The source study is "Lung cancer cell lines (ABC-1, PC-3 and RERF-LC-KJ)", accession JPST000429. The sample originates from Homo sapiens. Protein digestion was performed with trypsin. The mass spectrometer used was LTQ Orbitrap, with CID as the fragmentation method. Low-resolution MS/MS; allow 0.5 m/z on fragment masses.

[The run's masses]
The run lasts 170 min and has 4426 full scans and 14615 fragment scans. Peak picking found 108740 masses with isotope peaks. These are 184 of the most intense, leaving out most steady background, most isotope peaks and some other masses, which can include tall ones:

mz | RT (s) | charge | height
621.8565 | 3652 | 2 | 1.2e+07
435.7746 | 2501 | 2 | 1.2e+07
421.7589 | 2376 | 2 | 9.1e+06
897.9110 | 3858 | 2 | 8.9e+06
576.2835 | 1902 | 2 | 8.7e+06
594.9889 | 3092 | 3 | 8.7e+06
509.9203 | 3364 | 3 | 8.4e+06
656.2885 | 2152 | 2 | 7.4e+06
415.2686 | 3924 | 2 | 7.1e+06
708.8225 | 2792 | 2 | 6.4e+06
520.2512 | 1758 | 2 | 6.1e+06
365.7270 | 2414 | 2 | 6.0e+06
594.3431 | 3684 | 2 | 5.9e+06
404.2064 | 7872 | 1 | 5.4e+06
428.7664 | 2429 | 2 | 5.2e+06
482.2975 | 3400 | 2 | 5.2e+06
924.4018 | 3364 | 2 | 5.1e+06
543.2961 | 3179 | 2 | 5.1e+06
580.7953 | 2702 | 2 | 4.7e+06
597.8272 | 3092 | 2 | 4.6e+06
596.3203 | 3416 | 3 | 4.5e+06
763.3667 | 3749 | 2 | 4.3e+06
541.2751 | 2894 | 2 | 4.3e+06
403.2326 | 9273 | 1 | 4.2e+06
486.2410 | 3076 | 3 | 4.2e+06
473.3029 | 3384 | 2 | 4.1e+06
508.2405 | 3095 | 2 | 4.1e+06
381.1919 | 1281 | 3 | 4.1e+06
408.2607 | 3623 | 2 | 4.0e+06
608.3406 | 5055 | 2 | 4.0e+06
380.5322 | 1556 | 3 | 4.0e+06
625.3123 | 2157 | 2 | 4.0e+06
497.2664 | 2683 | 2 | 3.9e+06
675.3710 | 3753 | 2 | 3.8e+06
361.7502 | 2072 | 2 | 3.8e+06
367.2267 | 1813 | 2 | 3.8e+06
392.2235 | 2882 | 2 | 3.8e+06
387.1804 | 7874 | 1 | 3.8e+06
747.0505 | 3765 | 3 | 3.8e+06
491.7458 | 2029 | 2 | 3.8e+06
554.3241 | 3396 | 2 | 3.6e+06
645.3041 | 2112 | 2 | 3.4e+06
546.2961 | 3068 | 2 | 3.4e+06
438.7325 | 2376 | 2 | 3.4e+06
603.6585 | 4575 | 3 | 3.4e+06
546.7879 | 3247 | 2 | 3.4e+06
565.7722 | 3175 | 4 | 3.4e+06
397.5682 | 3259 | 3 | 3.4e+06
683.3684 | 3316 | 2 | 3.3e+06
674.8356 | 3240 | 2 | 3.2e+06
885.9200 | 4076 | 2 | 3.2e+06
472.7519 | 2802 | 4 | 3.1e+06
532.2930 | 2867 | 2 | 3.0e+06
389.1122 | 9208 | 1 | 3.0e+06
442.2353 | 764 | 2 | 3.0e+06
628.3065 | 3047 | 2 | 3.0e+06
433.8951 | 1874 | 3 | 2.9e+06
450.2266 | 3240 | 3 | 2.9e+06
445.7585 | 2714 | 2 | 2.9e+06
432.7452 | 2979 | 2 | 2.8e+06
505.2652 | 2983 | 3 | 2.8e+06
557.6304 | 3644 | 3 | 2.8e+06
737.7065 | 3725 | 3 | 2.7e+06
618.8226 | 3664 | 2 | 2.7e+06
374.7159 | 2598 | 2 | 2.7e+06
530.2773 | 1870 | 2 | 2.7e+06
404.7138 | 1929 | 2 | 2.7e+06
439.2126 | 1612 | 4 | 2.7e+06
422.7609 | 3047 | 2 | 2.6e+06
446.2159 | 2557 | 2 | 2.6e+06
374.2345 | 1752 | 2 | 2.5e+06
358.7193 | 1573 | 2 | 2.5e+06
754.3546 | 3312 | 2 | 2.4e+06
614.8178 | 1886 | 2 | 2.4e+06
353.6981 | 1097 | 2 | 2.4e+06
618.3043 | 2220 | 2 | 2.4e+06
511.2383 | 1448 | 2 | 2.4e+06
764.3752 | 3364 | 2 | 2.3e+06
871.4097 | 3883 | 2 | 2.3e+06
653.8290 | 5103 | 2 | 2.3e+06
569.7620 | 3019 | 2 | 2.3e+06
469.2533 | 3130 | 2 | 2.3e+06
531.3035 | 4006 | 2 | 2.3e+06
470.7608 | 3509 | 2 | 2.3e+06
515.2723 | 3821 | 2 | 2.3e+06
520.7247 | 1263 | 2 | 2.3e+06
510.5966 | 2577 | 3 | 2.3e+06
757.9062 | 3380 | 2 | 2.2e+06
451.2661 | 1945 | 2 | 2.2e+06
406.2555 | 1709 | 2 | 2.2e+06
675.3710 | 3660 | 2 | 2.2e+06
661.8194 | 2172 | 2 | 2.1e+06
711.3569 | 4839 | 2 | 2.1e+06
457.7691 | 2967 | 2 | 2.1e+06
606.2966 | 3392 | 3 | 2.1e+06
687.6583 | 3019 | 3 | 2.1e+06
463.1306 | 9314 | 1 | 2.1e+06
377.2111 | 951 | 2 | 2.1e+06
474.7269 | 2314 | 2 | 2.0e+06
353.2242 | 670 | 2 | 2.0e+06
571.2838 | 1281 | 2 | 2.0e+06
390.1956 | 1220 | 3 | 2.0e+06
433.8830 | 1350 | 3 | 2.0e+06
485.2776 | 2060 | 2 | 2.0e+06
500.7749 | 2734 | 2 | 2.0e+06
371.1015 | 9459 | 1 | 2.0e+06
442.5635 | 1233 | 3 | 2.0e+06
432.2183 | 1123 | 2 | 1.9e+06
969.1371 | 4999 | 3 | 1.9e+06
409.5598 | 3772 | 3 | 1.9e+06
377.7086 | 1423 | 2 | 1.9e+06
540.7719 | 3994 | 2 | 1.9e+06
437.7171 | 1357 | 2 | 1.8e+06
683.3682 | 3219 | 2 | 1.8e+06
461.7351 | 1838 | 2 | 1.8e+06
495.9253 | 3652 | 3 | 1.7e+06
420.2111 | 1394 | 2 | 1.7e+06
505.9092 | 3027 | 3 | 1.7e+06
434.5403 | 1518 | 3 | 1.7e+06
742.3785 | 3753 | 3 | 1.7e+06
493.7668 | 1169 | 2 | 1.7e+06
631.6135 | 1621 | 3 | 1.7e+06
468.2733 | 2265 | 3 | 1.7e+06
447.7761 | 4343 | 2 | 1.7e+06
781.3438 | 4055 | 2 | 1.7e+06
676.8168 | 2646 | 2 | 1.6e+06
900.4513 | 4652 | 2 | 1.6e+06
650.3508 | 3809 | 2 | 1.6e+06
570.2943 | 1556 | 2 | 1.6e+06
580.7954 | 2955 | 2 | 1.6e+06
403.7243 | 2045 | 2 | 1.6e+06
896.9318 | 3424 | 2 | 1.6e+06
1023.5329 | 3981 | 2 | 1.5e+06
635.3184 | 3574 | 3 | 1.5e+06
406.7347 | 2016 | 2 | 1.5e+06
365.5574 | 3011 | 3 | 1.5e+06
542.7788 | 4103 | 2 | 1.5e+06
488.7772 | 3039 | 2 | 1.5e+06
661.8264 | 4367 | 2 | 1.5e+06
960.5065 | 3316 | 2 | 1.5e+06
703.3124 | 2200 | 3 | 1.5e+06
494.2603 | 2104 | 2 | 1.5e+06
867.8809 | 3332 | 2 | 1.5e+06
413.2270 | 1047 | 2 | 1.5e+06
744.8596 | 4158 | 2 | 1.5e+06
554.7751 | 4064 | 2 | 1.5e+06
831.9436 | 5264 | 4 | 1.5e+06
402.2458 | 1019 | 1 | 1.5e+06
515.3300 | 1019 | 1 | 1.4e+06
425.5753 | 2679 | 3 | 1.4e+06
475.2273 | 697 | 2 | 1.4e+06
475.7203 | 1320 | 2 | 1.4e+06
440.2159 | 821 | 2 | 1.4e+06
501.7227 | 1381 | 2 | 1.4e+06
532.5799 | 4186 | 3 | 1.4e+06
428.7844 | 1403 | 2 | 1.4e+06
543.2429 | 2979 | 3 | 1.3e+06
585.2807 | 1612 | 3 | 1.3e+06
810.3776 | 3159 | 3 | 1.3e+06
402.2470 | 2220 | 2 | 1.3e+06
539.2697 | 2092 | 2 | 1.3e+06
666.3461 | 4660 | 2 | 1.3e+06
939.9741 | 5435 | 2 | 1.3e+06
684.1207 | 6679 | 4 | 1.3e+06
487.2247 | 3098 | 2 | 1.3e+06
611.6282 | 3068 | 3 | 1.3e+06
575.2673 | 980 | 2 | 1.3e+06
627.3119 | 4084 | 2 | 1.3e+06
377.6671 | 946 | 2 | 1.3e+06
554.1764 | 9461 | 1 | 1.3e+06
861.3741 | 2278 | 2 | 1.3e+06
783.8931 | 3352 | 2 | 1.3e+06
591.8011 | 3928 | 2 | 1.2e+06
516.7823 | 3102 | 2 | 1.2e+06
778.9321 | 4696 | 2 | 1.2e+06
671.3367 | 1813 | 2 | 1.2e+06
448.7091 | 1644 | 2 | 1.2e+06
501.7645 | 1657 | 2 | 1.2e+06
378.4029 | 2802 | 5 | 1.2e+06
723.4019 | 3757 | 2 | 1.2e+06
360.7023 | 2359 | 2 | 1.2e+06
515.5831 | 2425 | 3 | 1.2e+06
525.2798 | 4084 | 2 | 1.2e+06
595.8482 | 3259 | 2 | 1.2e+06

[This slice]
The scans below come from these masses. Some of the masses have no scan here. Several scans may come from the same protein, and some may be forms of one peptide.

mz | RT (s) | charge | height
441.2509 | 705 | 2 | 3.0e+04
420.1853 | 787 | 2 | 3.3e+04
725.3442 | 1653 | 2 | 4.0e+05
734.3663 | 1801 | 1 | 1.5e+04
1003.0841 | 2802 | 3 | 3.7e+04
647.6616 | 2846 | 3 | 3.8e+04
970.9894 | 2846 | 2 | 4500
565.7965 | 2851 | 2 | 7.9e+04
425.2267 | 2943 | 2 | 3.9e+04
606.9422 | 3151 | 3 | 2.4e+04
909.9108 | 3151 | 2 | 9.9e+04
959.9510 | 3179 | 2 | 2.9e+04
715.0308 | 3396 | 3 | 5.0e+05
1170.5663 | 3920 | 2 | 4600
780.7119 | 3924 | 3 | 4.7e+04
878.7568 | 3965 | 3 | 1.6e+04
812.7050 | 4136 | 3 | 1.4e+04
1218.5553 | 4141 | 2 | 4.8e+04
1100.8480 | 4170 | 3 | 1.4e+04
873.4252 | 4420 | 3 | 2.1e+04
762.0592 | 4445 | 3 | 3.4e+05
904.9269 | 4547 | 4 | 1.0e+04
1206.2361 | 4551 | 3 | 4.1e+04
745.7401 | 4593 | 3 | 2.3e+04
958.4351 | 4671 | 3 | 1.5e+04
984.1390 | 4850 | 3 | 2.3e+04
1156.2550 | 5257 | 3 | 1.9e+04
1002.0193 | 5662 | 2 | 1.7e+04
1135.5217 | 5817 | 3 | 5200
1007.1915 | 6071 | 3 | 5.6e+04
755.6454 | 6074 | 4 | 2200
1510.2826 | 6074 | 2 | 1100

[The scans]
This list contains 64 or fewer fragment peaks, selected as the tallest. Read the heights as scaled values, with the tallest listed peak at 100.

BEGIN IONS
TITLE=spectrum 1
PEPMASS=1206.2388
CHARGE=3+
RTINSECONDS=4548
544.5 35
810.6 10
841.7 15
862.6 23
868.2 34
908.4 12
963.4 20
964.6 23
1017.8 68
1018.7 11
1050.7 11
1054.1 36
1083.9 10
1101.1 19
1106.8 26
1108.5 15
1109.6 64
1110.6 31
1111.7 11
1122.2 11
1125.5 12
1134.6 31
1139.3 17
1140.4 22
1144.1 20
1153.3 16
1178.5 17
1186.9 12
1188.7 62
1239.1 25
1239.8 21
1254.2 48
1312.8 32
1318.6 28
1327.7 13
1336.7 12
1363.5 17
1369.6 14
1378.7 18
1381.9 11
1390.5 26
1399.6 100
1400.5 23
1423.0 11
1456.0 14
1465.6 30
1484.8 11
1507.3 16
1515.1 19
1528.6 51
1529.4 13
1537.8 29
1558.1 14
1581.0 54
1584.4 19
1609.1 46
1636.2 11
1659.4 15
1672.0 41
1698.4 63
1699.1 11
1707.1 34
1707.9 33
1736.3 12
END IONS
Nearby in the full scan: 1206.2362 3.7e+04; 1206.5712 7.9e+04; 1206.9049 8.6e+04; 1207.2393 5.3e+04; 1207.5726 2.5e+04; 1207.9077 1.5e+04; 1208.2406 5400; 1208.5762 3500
Shortlist:
* EGITGPPADSSKPIGPDDAIDALSSDFTC[+71.0371]GSPTAAGK - 90%
Protein: Calpastatin (CAST, P20810)
Peaks accounted for:
544.5	y6
862.6	y9
963.4	y10
1312.8	y13
1399.6	y14
1239.1	y25++
1390.5	y28++
1054.1	y32+++
1609.1	y33++
1659.4	y34++
1106.8	y34+++
868.2	b18++
1017.8	b21++
1109.6	b23++
1153.3	b24++
1254.2	b26++
1327.7	b27++
1465.6	b29++
1636.2	b33++
1672.0	b34++
1736.3	b36++
1484.8	b30-H2O++
1528.6	b31-H2O++
1698.4	b35-H2O++
810.6	b17++ or a9
1699.1	y17 or b35-NH3++
1400.5	y14 isotope

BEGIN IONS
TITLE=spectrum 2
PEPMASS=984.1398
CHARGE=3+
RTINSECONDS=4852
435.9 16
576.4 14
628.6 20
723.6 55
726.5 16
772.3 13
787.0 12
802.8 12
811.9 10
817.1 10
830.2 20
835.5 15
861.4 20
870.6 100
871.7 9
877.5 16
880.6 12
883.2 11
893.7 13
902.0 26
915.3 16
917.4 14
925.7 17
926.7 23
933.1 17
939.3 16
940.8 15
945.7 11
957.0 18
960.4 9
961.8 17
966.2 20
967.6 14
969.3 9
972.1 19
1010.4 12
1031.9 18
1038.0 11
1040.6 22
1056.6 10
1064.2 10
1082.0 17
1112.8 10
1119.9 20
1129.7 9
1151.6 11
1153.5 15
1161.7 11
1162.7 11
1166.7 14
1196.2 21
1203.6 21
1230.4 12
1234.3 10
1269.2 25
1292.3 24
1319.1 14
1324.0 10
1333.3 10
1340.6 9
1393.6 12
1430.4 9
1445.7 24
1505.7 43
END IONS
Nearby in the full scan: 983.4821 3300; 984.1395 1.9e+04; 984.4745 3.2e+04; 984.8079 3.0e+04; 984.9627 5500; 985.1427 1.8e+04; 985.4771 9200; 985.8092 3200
Shortlist:
* [+42.0106]-TAAENVC[+71.0371]YTLINVPM[+15.9949]DSEPPSEISLK - 60%
Protein: Coatomer subunit beta (COPB1, P53618), if the peptide is right
Peaks accounted for:
870.6	y8
435.9	y8++
1445.7	y13
723.6	y13++
830.2	y15++
1333.3	y23++
1505.7	b13
933.1	b16++
967.6	b17-H2O++
871.7	y8 isotope

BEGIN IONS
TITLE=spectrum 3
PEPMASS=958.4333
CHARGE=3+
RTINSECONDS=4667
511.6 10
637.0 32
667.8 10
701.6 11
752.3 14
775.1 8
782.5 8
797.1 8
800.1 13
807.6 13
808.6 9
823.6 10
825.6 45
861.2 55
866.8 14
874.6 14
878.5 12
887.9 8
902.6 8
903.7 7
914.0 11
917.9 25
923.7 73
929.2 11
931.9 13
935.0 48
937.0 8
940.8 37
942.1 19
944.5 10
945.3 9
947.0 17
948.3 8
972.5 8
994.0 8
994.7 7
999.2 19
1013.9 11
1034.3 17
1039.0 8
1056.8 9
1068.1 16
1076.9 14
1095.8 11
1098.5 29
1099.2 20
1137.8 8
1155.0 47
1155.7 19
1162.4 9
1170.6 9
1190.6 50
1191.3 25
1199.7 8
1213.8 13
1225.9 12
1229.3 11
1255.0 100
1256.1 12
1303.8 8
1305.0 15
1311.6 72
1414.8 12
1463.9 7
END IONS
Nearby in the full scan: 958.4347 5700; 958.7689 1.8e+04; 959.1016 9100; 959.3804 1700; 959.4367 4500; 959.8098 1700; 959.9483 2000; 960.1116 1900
Shortlist:
* PEEVHHGEEEVETFAFQAEIAQLM[Oxidation]S - 99%
Protein: Heat shock protein HSP 90-beta (HSP90AB1, P08238)
Peaks accounted for:
878.5	y8
637.0	b11++
701.6	b12++
752.3	b13++
825.6	b14++
861.2	b15++
1034.3	b18++
1098.5	b19++
1155.0	b20++
1190.6	b21++
1255.0	b22++
1311.6	b23++
874.6	b23+++
923.7	b24+++

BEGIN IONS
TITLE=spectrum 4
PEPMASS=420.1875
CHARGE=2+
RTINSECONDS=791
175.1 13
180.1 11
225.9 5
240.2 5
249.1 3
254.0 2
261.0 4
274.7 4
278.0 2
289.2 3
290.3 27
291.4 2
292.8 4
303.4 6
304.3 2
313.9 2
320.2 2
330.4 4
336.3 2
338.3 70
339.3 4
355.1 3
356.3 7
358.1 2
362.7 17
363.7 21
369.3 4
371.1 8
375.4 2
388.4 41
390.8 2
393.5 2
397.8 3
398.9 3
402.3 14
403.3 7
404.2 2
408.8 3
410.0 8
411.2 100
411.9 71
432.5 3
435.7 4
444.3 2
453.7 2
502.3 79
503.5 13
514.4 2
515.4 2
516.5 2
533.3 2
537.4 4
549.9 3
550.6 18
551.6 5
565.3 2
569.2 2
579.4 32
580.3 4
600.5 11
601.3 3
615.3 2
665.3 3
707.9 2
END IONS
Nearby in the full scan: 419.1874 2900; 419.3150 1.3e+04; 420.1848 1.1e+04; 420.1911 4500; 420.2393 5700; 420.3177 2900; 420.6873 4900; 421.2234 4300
Shortlist:
* SSNM[Oxidation]TQR - 95%
Protein: Neurobeachin (NBEA, Q8NFP9)
Peaks accounted for:
303.4	y2
289.2	b3
537.4	b5
175.1	b2 or y1
411.2	precursor-H2O++

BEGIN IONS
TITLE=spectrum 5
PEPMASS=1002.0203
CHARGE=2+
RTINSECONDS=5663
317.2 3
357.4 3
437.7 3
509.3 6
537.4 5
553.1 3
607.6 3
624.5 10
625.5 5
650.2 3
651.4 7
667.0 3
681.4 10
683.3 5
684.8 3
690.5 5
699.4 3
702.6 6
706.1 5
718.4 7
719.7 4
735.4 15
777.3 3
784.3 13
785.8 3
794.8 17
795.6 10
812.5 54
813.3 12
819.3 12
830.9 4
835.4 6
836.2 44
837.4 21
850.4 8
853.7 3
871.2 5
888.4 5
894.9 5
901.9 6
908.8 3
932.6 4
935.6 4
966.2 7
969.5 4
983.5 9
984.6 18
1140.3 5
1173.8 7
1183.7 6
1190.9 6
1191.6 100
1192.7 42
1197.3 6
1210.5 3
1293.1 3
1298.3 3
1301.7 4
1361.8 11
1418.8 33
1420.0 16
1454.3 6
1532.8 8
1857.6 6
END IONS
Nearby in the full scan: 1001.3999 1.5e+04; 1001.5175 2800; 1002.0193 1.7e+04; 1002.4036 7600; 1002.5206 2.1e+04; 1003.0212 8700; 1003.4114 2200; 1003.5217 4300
Shortlist: no reliable match

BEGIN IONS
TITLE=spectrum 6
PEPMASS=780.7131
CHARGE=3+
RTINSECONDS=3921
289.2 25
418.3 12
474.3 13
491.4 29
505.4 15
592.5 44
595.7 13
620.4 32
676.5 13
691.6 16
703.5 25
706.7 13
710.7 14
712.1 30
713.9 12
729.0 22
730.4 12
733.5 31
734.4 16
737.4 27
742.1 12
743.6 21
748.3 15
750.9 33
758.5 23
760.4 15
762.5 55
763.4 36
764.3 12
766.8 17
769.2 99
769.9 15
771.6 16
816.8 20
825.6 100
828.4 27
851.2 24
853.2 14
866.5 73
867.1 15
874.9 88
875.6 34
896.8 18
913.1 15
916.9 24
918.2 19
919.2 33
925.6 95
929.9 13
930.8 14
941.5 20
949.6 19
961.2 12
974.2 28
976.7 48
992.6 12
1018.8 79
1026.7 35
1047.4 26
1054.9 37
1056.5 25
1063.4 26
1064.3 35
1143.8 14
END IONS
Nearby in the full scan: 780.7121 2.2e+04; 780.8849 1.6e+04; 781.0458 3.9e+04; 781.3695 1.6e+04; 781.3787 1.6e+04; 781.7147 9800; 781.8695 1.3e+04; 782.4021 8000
Shortlist:
* HPSAVTAC[+71.0371]NLDLENLVTDSNR - 90%
Protein: Coatomer subunit gamma-1 (COPG1, Q9Y678)
Peaks accounted for:
289.2	y2
491.4	y4
592.5	y5
691.6	y6
712.1	b13++
769.2	b14++
825.6	b15++
1026.7	b19++
474.3	y4-NH3 or b5-H2O
874.9	y15++ or b16++

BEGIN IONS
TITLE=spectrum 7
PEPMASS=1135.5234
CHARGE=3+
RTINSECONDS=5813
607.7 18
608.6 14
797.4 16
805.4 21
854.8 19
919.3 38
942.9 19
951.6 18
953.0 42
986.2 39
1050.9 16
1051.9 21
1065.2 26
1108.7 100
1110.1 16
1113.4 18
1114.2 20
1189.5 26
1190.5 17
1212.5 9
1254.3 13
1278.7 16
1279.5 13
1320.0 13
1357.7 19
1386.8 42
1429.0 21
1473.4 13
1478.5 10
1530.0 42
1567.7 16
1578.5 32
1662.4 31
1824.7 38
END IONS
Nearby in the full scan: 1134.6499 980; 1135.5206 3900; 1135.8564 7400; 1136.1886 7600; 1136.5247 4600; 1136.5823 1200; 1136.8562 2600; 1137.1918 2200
Shortlist:
* LPDEVENPGM[Oxidation]NSGM[Oxidation]LEEDLIQYYQFLAEK - 60%
Protein: Protein sel-1 homolog 1 (SEL1L, Q9UBV2), if the peptide is right
Peaks accounted for:
607.7	y5
1189.5	y9
797.4	b7
1212.5	b11
1051.9	b19++
1108.7	b20++
1254.3	b22++
1473.4	b25++
1530.0	b26++
942.9	y15-H2O++
951.6	b9 or y15++
1190.5	y9 isotope

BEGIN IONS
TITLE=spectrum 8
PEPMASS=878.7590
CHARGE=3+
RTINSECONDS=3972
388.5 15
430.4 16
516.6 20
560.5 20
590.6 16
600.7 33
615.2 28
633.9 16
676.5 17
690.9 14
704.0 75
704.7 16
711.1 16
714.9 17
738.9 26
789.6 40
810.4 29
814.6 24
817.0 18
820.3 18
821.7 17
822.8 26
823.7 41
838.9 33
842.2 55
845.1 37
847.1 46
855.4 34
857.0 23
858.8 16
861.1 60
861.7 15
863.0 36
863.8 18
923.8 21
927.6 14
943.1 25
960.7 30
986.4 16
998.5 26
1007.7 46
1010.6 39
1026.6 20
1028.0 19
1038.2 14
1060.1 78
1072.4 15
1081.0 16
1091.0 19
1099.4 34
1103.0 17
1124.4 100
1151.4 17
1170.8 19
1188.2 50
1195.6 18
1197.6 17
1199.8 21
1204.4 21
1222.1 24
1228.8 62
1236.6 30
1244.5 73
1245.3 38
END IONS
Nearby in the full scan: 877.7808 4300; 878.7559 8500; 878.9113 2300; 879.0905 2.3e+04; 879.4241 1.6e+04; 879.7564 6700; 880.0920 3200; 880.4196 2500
Shortlist:
* RGFEVVYM[+15.9949]TEPIDEYC[+71.0371]VQQLK - 90%
Protein: Heat shock protein HSP 90-beta (HSP90AB1, P08238)
Peaks accounted for:
388.5	y3
789.6	y6
704.0	y11++
998.5	b8
1099.4	b9
842.2	b14++
923.8	b15++
1010.6	b16++
1060.1	b17++
1124.4	b18++
1188.2	b19++
1244.5	b20++
615.2	y5 or b10++

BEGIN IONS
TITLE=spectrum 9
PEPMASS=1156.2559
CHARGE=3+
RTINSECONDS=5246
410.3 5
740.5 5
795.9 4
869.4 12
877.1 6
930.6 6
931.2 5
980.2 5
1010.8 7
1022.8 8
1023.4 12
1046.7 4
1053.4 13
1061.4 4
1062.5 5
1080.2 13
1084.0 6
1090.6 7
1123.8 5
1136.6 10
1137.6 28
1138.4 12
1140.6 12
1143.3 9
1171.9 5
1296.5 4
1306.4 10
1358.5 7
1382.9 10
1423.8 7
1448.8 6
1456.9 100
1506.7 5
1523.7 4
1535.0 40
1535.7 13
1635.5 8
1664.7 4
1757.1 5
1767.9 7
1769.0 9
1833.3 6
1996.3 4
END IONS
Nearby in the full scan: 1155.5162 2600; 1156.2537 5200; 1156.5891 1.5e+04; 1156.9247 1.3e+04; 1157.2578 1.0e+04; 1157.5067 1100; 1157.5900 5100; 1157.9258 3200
Shortlist:
* VVSIGVPVSELLDDPSGPAGSLTSVEFC[+71.0371]GGTHLR - 90%
Protein: Alanine--tRNA ligase, cytoplasmic (AARS1, P49588)
Peaks accounted for:
1090.6	y9
930.6	y18++
1022.8	y20++
1080.2	y21++
1137.6	y22++
1456.9	y28++
1506.7	y29++
1535.0	y30++
1061.4	y31+++
1423.8	b14
1306.4	y25-H2O++
980.2	b21-H2O++

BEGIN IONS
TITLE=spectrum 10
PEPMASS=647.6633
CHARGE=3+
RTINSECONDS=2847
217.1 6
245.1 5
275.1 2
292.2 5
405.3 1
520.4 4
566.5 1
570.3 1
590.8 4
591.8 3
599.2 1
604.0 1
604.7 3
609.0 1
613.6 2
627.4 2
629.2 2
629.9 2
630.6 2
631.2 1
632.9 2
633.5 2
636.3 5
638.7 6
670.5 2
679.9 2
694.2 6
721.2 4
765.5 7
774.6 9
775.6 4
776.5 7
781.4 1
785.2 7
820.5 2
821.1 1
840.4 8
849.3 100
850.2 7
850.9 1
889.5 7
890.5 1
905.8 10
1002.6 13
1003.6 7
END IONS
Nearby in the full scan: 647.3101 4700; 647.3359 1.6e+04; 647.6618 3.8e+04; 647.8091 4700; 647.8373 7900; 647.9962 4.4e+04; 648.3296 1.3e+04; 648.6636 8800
Shortlist:
* SETDGNVHPLDKKEMLK - 90%
Protein: Microtubule-actin cross-linking factor 1, isoforms 1/2/3/4/5 (MACF1, Q9UPN3)
Peaks accounted for:
520.4	y4
776.5	y6
217.1	b2
840.4	b8

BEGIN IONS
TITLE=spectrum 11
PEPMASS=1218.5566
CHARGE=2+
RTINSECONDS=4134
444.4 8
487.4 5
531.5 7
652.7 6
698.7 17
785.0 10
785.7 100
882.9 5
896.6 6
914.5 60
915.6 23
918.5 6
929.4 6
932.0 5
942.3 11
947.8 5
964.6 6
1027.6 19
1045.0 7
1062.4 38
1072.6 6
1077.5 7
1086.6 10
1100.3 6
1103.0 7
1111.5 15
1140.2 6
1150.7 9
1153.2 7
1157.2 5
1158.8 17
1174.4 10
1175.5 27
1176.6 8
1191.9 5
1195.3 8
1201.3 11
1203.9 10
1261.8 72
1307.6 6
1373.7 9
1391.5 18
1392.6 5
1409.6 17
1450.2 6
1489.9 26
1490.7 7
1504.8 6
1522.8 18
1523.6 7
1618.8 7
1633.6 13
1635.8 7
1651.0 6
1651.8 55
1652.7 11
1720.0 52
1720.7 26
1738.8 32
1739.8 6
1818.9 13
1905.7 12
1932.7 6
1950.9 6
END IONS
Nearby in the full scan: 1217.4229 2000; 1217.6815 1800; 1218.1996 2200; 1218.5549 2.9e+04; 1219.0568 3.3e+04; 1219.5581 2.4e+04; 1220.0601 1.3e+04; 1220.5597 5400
Shortlist:
* SQEGESVTEDISFLESPNPENK - 99%
Protein: Protein sel-1 homolog 1 (SEL1L, Q9UBV2)
Peaks accounted for:
487.4	y4
698.7	y6
785.7	y7
914.5	y8
1027.6	y9
1174.4	y10
1261.8	y11
1489.9	y13
1618.8	y14
1720.0	y15
1818.9	y16
1905.7	y17
1111.5	y20++
531.5	b5
1062.4	b10
1175.5	b11
1409.6	b13
1522.8	b14
1651.8	b15
1738.8	b16
896.6	y8-H2O
929.4	b9-H2O
1391.5	b13-H2O
1504.8	b14-H2O
1633.6	b15-H2O
1720.7	b16-H2O
915.6	y8 isotope
1176.6	b11 isotope
1523.6	b14 isotope
1652.7	b15 isotope
1739.8	b16 isotope

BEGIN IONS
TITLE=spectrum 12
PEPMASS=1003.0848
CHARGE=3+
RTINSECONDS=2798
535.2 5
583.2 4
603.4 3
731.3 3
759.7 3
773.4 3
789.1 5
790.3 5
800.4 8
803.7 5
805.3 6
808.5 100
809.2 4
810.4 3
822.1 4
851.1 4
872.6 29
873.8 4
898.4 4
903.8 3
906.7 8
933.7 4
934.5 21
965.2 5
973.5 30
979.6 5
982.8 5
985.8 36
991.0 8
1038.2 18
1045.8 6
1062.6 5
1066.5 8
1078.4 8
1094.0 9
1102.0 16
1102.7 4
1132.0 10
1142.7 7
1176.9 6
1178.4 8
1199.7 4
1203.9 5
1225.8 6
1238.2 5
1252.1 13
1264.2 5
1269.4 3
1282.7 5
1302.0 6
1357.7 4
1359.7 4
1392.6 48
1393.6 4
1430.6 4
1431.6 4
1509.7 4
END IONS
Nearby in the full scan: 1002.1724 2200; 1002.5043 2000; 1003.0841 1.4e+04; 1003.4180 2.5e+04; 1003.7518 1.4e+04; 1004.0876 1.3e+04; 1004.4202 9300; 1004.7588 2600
Shortlist:
* VYELSNVQEDSQPMC[+71.0371]YSNC[+71.0371]PDGQSTA - 60%
Protein: Intercellular adhesion molecule 1 (ICAM1, P05362), if the peptide is right
Peaks accounted for:
808.5	y14++
805.3	b7
1062.6	b9
1392.6	b12
979.6	b16++
1393.6	b12 isotope

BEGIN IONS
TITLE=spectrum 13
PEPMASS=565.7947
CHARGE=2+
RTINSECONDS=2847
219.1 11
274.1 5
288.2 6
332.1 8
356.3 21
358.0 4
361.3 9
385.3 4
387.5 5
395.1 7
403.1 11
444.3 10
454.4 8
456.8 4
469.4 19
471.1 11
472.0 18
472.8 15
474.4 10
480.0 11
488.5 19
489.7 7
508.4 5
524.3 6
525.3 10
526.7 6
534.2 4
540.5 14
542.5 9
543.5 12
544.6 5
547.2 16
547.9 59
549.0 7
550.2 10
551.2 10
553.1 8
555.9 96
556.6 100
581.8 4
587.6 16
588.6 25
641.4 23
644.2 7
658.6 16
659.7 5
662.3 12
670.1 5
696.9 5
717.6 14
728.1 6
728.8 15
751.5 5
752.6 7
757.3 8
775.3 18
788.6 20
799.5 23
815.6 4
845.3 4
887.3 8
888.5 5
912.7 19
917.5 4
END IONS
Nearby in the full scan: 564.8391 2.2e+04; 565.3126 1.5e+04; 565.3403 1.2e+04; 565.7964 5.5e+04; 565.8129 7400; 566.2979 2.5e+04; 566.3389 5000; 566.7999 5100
Shortlist:
* SMIASTAITVH - 99%
Protein: CD166 antigen (ALCAM, Q13740)
Peaks accounted for:
356.3	y3
469.4	y4
540.5	y5
641.4	y6
799.5	y8
912.7	y9
219.1	b2
403.1	b4
662.3	b7
775.3	b8
385.3	b4-H2O
556.6	precursor-H2O++

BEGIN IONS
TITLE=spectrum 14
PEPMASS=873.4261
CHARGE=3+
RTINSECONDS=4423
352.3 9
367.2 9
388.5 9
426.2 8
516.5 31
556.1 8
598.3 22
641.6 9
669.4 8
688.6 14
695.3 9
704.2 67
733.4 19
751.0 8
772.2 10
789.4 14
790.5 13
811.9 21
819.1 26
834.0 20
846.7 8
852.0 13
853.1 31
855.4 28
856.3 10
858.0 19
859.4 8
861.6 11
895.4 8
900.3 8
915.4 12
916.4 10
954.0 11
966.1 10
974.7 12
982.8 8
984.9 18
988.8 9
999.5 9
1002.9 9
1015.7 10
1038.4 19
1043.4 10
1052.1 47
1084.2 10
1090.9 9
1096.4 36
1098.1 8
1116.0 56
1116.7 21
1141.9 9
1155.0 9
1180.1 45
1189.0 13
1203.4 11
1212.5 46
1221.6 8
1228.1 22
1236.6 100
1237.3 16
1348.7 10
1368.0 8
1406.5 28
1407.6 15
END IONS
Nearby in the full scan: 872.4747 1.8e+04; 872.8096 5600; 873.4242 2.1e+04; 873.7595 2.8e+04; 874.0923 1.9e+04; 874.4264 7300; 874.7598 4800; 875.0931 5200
Against scan 8, the neutral mass is about 16.00 Da lighter. Recurring here: scan 8's y3, y6 and y11++. Shifted by that mass, divided by the ion's charge: that scan's b14++ to 834.0, b15++ to 915.4, b16++ to 1002.9, b17++ to 1052.1, b18++ to 1116.0.
Shortlist:
* RGFEVVYMTEPIDEYC[+71.0371]VQQLK - 90%
Protein: Heat shock protein HSP 90-beta (HSP90AB1, P08238)
Peaks accounted for:
388.5	y3
516.5	y4
789.4	y6
1406.5	y11
704.2	y11++
819.1	y13++
966.1	y15++
1015.7	y16++
1203.4	y19++
426.2	b7++
1212.5	b10
834.0	b14++
915.4	b15++
1002.9	b16++
1052.1	b17++
1116.0	b18++
1180.1	b19++
1236.6	b20++
1407.6	y11 isotope

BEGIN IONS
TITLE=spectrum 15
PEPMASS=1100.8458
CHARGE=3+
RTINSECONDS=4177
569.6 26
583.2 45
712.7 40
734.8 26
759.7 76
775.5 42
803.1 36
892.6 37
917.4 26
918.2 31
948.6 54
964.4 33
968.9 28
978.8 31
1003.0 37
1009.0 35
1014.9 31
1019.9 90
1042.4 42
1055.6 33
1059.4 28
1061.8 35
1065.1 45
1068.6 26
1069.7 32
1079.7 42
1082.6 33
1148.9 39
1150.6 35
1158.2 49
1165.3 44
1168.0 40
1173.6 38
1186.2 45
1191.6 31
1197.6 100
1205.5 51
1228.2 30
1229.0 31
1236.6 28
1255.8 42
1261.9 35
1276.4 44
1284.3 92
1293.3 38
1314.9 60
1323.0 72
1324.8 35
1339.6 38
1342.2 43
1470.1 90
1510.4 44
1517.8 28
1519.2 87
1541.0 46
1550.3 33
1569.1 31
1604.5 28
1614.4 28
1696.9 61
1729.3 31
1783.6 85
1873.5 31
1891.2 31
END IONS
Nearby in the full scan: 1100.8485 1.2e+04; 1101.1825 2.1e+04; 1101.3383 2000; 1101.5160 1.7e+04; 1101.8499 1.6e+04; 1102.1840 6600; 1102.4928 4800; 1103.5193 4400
Shortlist:
* ELAGTM[Oxidation]DGEGTLFQTESPQSGSILTEETEVK - 90%
Protein: Pre-B-cell leukemia transcription factor-interacting protein 1 (PBXIP1, Q96AQ6)
Peaks accounted for:
948.6	y8
1061.8	y9
1205.5	y11
1517.8	y14
1604.5	y15
803.1	y15++
918.2	y17++
1055.6	y19++
1255.8	y23++
1696.9	b16
1783.6	b17
892.6	b17++
1284.3	y24++ or b25++

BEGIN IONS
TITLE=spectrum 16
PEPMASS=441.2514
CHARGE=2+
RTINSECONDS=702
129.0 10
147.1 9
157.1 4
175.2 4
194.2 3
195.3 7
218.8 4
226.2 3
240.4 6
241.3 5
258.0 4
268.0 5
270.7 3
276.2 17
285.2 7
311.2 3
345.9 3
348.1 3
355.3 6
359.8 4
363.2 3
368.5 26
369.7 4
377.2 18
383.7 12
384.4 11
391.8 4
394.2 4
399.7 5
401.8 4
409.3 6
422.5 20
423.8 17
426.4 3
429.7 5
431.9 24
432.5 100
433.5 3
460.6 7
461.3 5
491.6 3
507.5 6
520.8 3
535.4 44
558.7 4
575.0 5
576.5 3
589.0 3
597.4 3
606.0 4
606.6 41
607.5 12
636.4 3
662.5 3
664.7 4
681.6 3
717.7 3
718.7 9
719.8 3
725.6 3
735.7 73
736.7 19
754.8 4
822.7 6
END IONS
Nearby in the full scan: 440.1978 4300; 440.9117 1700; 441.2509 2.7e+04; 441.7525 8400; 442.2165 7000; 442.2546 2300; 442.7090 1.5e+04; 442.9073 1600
Shortlist:
* RQHIAEK - 99%
Protein: Protein Niban 2 (NIBAN2, Q96TA1)
Peaks accounted for:
147.1	y1
276.2	y2
597.4	y5
725.6	y6
285.2	b2
422.5	b3
535.4	b4
606.6	b5
735.7	b6
368.5	b6++
129.0	a1 or y1-H2O
432.5	precursor-H2O++
607.5	b5 isotope
736.7	b6 isotope

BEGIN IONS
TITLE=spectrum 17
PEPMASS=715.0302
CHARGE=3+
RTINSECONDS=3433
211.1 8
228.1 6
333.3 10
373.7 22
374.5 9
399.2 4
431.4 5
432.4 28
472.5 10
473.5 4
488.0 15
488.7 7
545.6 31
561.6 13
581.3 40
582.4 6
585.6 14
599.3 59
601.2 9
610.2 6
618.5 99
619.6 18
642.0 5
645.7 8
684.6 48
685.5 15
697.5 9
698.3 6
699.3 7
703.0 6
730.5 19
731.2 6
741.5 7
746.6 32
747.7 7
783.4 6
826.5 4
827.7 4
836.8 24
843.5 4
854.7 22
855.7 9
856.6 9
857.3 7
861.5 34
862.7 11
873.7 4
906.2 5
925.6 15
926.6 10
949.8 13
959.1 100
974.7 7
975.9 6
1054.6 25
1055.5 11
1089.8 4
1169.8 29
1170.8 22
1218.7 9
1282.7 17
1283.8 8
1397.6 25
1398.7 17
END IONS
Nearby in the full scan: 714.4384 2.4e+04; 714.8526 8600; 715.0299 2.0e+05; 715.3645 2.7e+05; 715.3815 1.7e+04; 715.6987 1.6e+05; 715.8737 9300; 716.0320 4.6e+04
Shortlist:
* ARPFPDGLAEDIDKGEVSAR - 99%
Protein: Elongation factor 2 (EEF2, P13639)
Peaks accounted for:
333.3	y3
432.4	y4
561.6	y5
618.5	y6
746.6	y7
861.5	y8
431.4	y8++
974.7	y9
488.0	y9++
1089.8	y10
545.6	y10++
1218.7	y11
610.2	y11++
645.7	y12++
730.5	y14++
836.8	y16++
472.5	b4
684.6	b6
741.5	b7
854.7	b8
925.6	b9
1054.6	b10
1169.8	b11
585.6	b11++
1282.7	b12
642.0	b12++
1397.6	b13
856.6	b16++
906.2	b17++
843.5	y8-H2O
827.7	y16-H2O++
211.1	b2-NH3
949.8	b18++ or y18-H2O++
619.6	y6 isotope
685.5	b6 isotope
747.7	y7 isotope
855.7	b8 isotope
926.6	b9 isotope
1055.5	b10 isotope
1170.8	b11 isotope
1283.8	b12 isotope
1398.7	b13 isotope

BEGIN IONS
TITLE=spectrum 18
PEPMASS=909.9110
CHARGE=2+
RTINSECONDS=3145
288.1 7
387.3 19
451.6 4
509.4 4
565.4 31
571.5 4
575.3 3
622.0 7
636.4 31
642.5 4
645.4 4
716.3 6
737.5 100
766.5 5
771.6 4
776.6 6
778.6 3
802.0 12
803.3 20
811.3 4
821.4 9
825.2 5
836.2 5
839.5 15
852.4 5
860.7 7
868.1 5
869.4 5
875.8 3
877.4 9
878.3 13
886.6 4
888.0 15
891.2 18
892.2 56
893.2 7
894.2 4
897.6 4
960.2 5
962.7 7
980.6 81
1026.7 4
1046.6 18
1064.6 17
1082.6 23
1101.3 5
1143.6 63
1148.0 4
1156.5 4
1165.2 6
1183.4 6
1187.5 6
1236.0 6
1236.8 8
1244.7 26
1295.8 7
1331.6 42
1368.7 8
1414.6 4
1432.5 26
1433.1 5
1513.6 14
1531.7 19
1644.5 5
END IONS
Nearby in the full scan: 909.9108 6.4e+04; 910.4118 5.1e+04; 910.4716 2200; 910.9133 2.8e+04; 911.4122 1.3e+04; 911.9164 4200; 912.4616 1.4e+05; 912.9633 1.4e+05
Shortlist:
* C[+71.0371]IVTSTYGWTANM[+15.9949]ER - 90%
Protein: Heat shock protein HSP 90-beta (HSP90AB1, P08238) (or a close relative)
Peaks accounted for:
565.4	y4
636.4	y5
737.5	y6
980.6	y8
1143.6	y9
1244.7	y10
1331.6	y11
1531.7	y13
766.5	y13++
387.3	b3
575.3	b5
839.5	b7
1082.6	b9
1368.7	b12
962.7	y8-H2O
821.4	b7-H2O
1064.6	b9-H2O
1236.8	b11-H2O

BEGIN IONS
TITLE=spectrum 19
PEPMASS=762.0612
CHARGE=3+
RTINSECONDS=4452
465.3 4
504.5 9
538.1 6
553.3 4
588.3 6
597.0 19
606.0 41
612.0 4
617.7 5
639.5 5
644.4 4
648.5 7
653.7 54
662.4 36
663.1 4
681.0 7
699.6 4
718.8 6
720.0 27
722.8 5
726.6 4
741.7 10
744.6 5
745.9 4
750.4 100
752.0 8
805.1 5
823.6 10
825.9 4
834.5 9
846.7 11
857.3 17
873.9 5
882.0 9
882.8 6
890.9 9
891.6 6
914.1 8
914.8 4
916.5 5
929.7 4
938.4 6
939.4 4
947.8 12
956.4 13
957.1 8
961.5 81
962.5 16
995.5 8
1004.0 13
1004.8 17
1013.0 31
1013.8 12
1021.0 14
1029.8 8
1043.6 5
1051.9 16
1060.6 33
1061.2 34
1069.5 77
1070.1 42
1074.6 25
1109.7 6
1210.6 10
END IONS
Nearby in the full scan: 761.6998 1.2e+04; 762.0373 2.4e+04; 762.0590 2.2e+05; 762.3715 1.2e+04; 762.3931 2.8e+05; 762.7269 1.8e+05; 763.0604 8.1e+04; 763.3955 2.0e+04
Shortlist:
* FNEFMTSKPKIHC[+71.0371]FRSLK - 30%
* IITHPNFNGNTLDNDIMLIK isolated at M+1 - 20%
The evidence is split between these peptides.
Protein: Formin-binding protein 1 (FNBP1, Q96RU3), if the peptide is right
Peaks accounted for (best match):
961.5	y7
1074.6	y8
873.9	y14++
947.8	y15++
857.3	b7
1210.6	b10
606.0	b10++
662.4	b11++
891.6	b14++
1013.0	b16++
597.0	b10-H2O++
1069.5	b17++ or y17++
962.5	y7 isotope

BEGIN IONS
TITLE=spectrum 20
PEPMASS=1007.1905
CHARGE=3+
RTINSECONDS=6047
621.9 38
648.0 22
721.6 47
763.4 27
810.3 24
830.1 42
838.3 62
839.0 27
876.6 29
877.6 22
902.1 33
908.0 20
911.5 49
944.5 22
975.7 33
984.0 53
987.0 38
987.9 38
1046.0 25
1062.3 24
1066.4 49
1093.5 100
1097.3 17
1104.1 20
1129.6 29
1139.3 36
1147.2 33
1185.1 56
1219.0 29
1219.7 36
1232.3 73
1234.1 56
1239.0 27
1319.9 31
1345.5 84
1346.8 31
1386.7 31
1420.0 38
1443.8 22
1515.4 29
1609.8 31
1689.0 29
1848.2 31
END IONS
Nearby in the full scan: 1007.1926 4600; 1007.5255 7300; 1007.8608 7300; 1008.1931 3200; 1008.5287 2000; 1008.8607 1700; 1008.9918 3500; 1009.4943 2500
Shortlist:
* LM[+15.9949]EPIYLVEIQC[+71.0371]PEQVVGGIYGVLNR - 90%
Protein: Elongation factor 2 (EEF2, P13639)
Peaks accounted for:
721.6	y6
838.3	y15++
902.1	y16++
763.4	b6
876.6	b7
975.7	b8
987.0	b16++
1093.5	b19++

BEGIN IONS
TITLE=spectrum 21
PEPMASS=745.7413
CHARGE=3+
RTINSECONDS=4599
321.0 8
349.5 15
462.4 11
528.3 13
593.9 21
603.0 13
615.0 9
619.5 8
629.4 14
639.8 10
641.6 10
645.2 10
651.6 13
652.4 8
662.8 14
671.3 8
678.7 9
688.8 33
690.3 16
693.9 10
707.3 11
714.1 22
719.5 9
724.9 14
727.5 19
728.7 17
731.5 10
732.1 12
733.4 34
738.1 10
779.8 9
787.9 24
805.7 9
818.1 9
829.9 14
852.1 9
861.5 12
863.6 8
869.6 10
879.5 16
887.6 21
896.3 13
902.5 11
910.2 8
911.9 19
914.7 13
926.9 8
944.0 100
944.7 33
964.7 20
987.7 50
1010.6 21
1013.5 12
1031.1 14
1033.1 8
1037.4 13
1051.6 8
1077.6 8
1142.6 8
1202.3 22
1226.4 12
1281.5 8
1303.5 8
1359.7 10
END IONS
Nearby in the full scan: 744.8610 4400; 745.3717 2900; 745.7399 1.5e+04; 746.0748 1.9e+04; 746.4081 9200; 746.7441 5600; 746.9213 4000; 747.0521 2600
Shortlist:
* SLGHQELILGGVEQLQALSSR - 99%
Protein: Connector enhancer of kinase suppressor of ras 1 (CNKSR1, Q969H4)
Peaks accounted for:
462.4	y4
902.5	y8
603.0	b12++
731.5	b14++
787.9	b15++
852.1	b16++
887.6	b17++
944.0	b18++
987.7	b19++
1031.1	b20++
1013.5	y9-H2O
861.5	b8-NH3

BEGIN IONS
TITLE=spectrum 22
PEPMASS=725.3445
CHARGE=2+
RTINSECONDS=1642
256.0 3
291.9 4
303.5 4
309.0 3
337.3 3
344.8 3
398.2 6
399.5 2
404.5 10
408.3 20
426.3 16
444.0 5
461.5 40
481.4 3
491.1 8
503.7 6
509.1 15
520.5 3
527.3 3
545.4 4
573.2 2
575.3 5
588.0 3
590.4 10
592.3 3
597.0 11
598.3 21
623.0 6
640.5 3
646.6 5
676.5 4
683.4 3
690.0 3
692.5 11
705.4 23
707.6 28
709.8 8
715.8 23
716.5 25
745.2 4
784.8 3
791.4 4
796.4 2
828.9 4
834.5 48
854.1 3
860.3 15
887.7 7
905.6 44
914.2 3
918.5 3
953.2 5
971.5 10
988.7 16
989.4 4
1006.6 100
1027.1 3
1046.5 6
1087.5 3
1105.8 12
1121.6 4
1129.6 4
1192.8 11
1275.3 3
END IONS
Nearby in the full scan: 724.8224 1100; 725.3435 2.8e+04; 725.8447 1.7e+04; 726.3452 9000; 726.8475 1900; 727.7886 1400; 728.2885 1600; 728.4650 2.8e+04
Shortlist:
* ASVSVTAEDEGTQR - 99%
Protein: Intercellular adhesion molecule 1 (ICAM1, P05362)
Peaks accounted for:
404.5	y3
461.5	y4
590.4	y5
705.4	y6
834.5	y7
905.6	y8
1006.6	y9
1105.8	y10
1192.8	y11
597.0	y11++
646.6	y12++
690.0	y13++
545.4	b6
1046.5	b11
988.7	y9-H2O
426.3	b5-H2O
1129.6	b12-H2O
716.5	precursor-H2O++

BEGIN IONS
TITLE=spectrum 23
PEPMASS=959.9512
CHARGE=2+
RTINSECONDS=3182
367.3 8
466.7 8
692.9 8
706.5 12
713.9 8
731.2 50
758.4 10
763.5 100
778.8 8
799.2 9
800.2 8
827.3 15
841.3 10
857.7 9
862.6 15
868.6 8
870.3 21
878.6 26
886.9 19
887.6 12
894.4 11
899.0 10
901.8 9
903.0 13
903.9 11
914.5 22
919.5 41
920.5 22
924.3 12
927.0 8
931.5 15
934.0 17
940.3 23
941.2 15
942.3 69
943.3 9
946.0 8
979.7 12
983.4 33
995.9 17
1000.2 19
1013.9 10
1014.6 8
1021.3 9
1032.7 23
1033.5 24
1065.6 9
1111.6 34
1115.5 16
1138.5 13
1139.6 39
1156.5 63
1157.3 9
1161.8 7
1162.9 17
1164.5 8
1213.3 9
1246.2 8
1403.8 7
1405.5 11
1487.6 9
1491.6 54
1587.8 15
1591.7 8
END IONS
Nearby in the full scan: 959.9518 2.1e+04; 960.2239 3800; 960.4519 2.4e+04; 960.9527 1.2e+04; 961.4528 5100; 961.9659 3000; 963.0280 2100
Shortlist:
* GPC[+71.0371]VSENELGVGGTSQWK - 90%
Protein: Protein transport protein Sec23B (SEC23B, Q15437)
Peaks accounted for:
706.5	y6
763.5	y7
862.6	y8
919.5	y9
1032.7	y10
1161.8	y11
1491.6	y14
931.5	y17++
758.4	b7
1156.5	b11
870.3	b8-NH3
983.4	b9-NH3
1138.5	b11-H2O
1139.6	b11-NH3
920.5	y9 isotope
1157.3	b11 isotope

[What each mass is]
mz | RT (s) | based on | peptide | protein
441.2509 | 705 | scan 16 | RQHIAEK | NIBAN2
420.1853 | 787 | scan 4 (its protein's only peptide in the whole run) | SSNM[Oxidation]TQR | NBEA (rests on one peptide)
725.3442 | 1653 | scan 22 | ASVSVTAEDEGTQR | ICAM1
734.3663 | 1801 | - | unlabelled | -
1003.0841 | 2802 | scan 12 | VYELSNVQEDSQPMC[+71.0371]YSNC[+71.0371]PDGQSTA (uncertain) | ICAM1, if the peptide is right
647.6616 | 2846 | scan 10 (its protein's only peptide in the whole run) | SETDGNVHPLDKKEMLK | MACF1 (rests on one peptide)
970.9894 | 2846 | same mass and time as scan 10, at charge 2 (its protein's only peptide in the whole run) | SETDGNVHPLDKKEMLK | MACF1 (rests on one peptide)
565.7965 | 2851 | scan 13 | SMIASTAITVH | ALCAM
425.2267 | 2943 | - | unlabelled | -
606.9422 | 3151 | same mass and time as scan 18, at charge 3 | C[+71.0371]IVTSTYGWTANM[+15.9949]ER | HSP90AB1 (or a close relative)
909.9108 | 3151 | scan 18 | C[+71.0371]IVTSTYGWTANM[+15.9949]ER | HSP90AB1 (or a close relative)
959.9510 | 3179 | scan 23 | GPC[+71.0371]VSENELGVGGTSQWK | SEC23B
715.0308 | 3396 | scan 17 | ARPFPDGLAEDIDKGEVSAR | EEF2
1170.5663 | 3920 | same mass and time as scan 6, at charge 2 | HPSAVTAC[+71.0371]NLDLENLVTDSNR | COPG1
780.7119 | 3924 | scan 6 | HPSAVTAC[+71.0371]NLDLENLVTDSNR | COPG1
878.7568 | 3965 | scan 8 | RGFEVVYM[+15.9949]TEPIDEYC[+71.0371]VQQLK | HSP90AB1
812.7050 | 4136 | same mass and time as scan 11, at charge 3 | SQEGESVTEDISFLESPNPENK | SEL1L
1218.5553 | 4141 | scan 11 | SQEGESVTEDISFLESPNPENK | SEL1L
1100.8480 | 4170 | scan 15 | ELAGTM[Oxidation]DGEGTLFQTESPQSGSILTEETEVK | PBXIP1
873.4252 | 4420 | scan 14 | RGFEVVYMTEPIDEYC[+71.0371]VQQLK | HSP90AB1
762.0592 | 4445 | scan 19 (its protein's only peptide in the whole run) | FNEFMTSKPKIHC[+71.0371]FRSLK (only a guess) | FNBP1, if the peptide is right (rests on one peptide)
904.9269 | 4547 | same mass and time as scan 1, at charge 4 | EGITGPPADSSKPIGPDDAIDALSSDFTC[+71.0371]GSPTAAGK | CAST
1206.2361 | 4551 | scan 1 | EGITGPPADSSKPIGPDDAIDALSSDFTC[+71.0371]GSPTAAGK | CAST
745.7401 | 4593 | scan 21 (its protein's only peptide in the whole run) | SLGHQELILGGVEQLQALSSR | CNKSR1 (rests on one peptide)
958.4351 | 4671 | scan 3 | PEEVHHGEEEVETFAFQAEIAQLM[Oxidation]S | HSP90AB1
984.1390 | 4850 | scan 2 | [+42.0106]-TAAENVC[+71.0371]YTLINVPM[+15.9949]DSEPPSEISLK (uncertain) | COPB1, if the peptide is right
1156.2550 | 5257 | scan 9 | VVSIGVPVSELLDDPSGPAGSLTSVEFC[+71.0371]GGTHLR | AARS1
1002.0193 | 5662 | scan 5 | unlabelled | -
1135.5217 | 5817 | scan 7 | LPDEVENPGM[Oxidation]NSGM[Oxidation]LEEDLIQYYQFLAEK (uncertain) | SEL1L, if the peptide is right
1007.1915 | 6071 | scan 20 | LM[+15.9949]EPIYLVEIQC[+71.0371]PEQVVGGIYGVLNR | EEF2
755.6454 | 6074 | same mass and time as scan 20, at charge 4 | LM[+15.9949]EPIYLVEIQC[+71.0371]PEQVVGGIYGVLNR | EEF2
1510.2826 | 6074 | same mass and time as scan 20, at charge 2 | LM[+15.9949]EPIYLVEIQC[+71.0371]PEQVVGGIYGVLNR | EEF2

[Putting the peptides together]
- Scans 3, 8, 14 and 18: 3 peptides of Heat shock protein HSP 90-beta (HSP90AB1, P08238). These scans cover residues 2-26, 506-526 and 590-604 of its 724 residues. 1 of the peptides could also come from a close relative.
- Scans 17 and 20: 2 peptides of Elongation factor 2 (EEF2, P13639). These scans cover residues 606-625 and 740-765 of its 858 residues.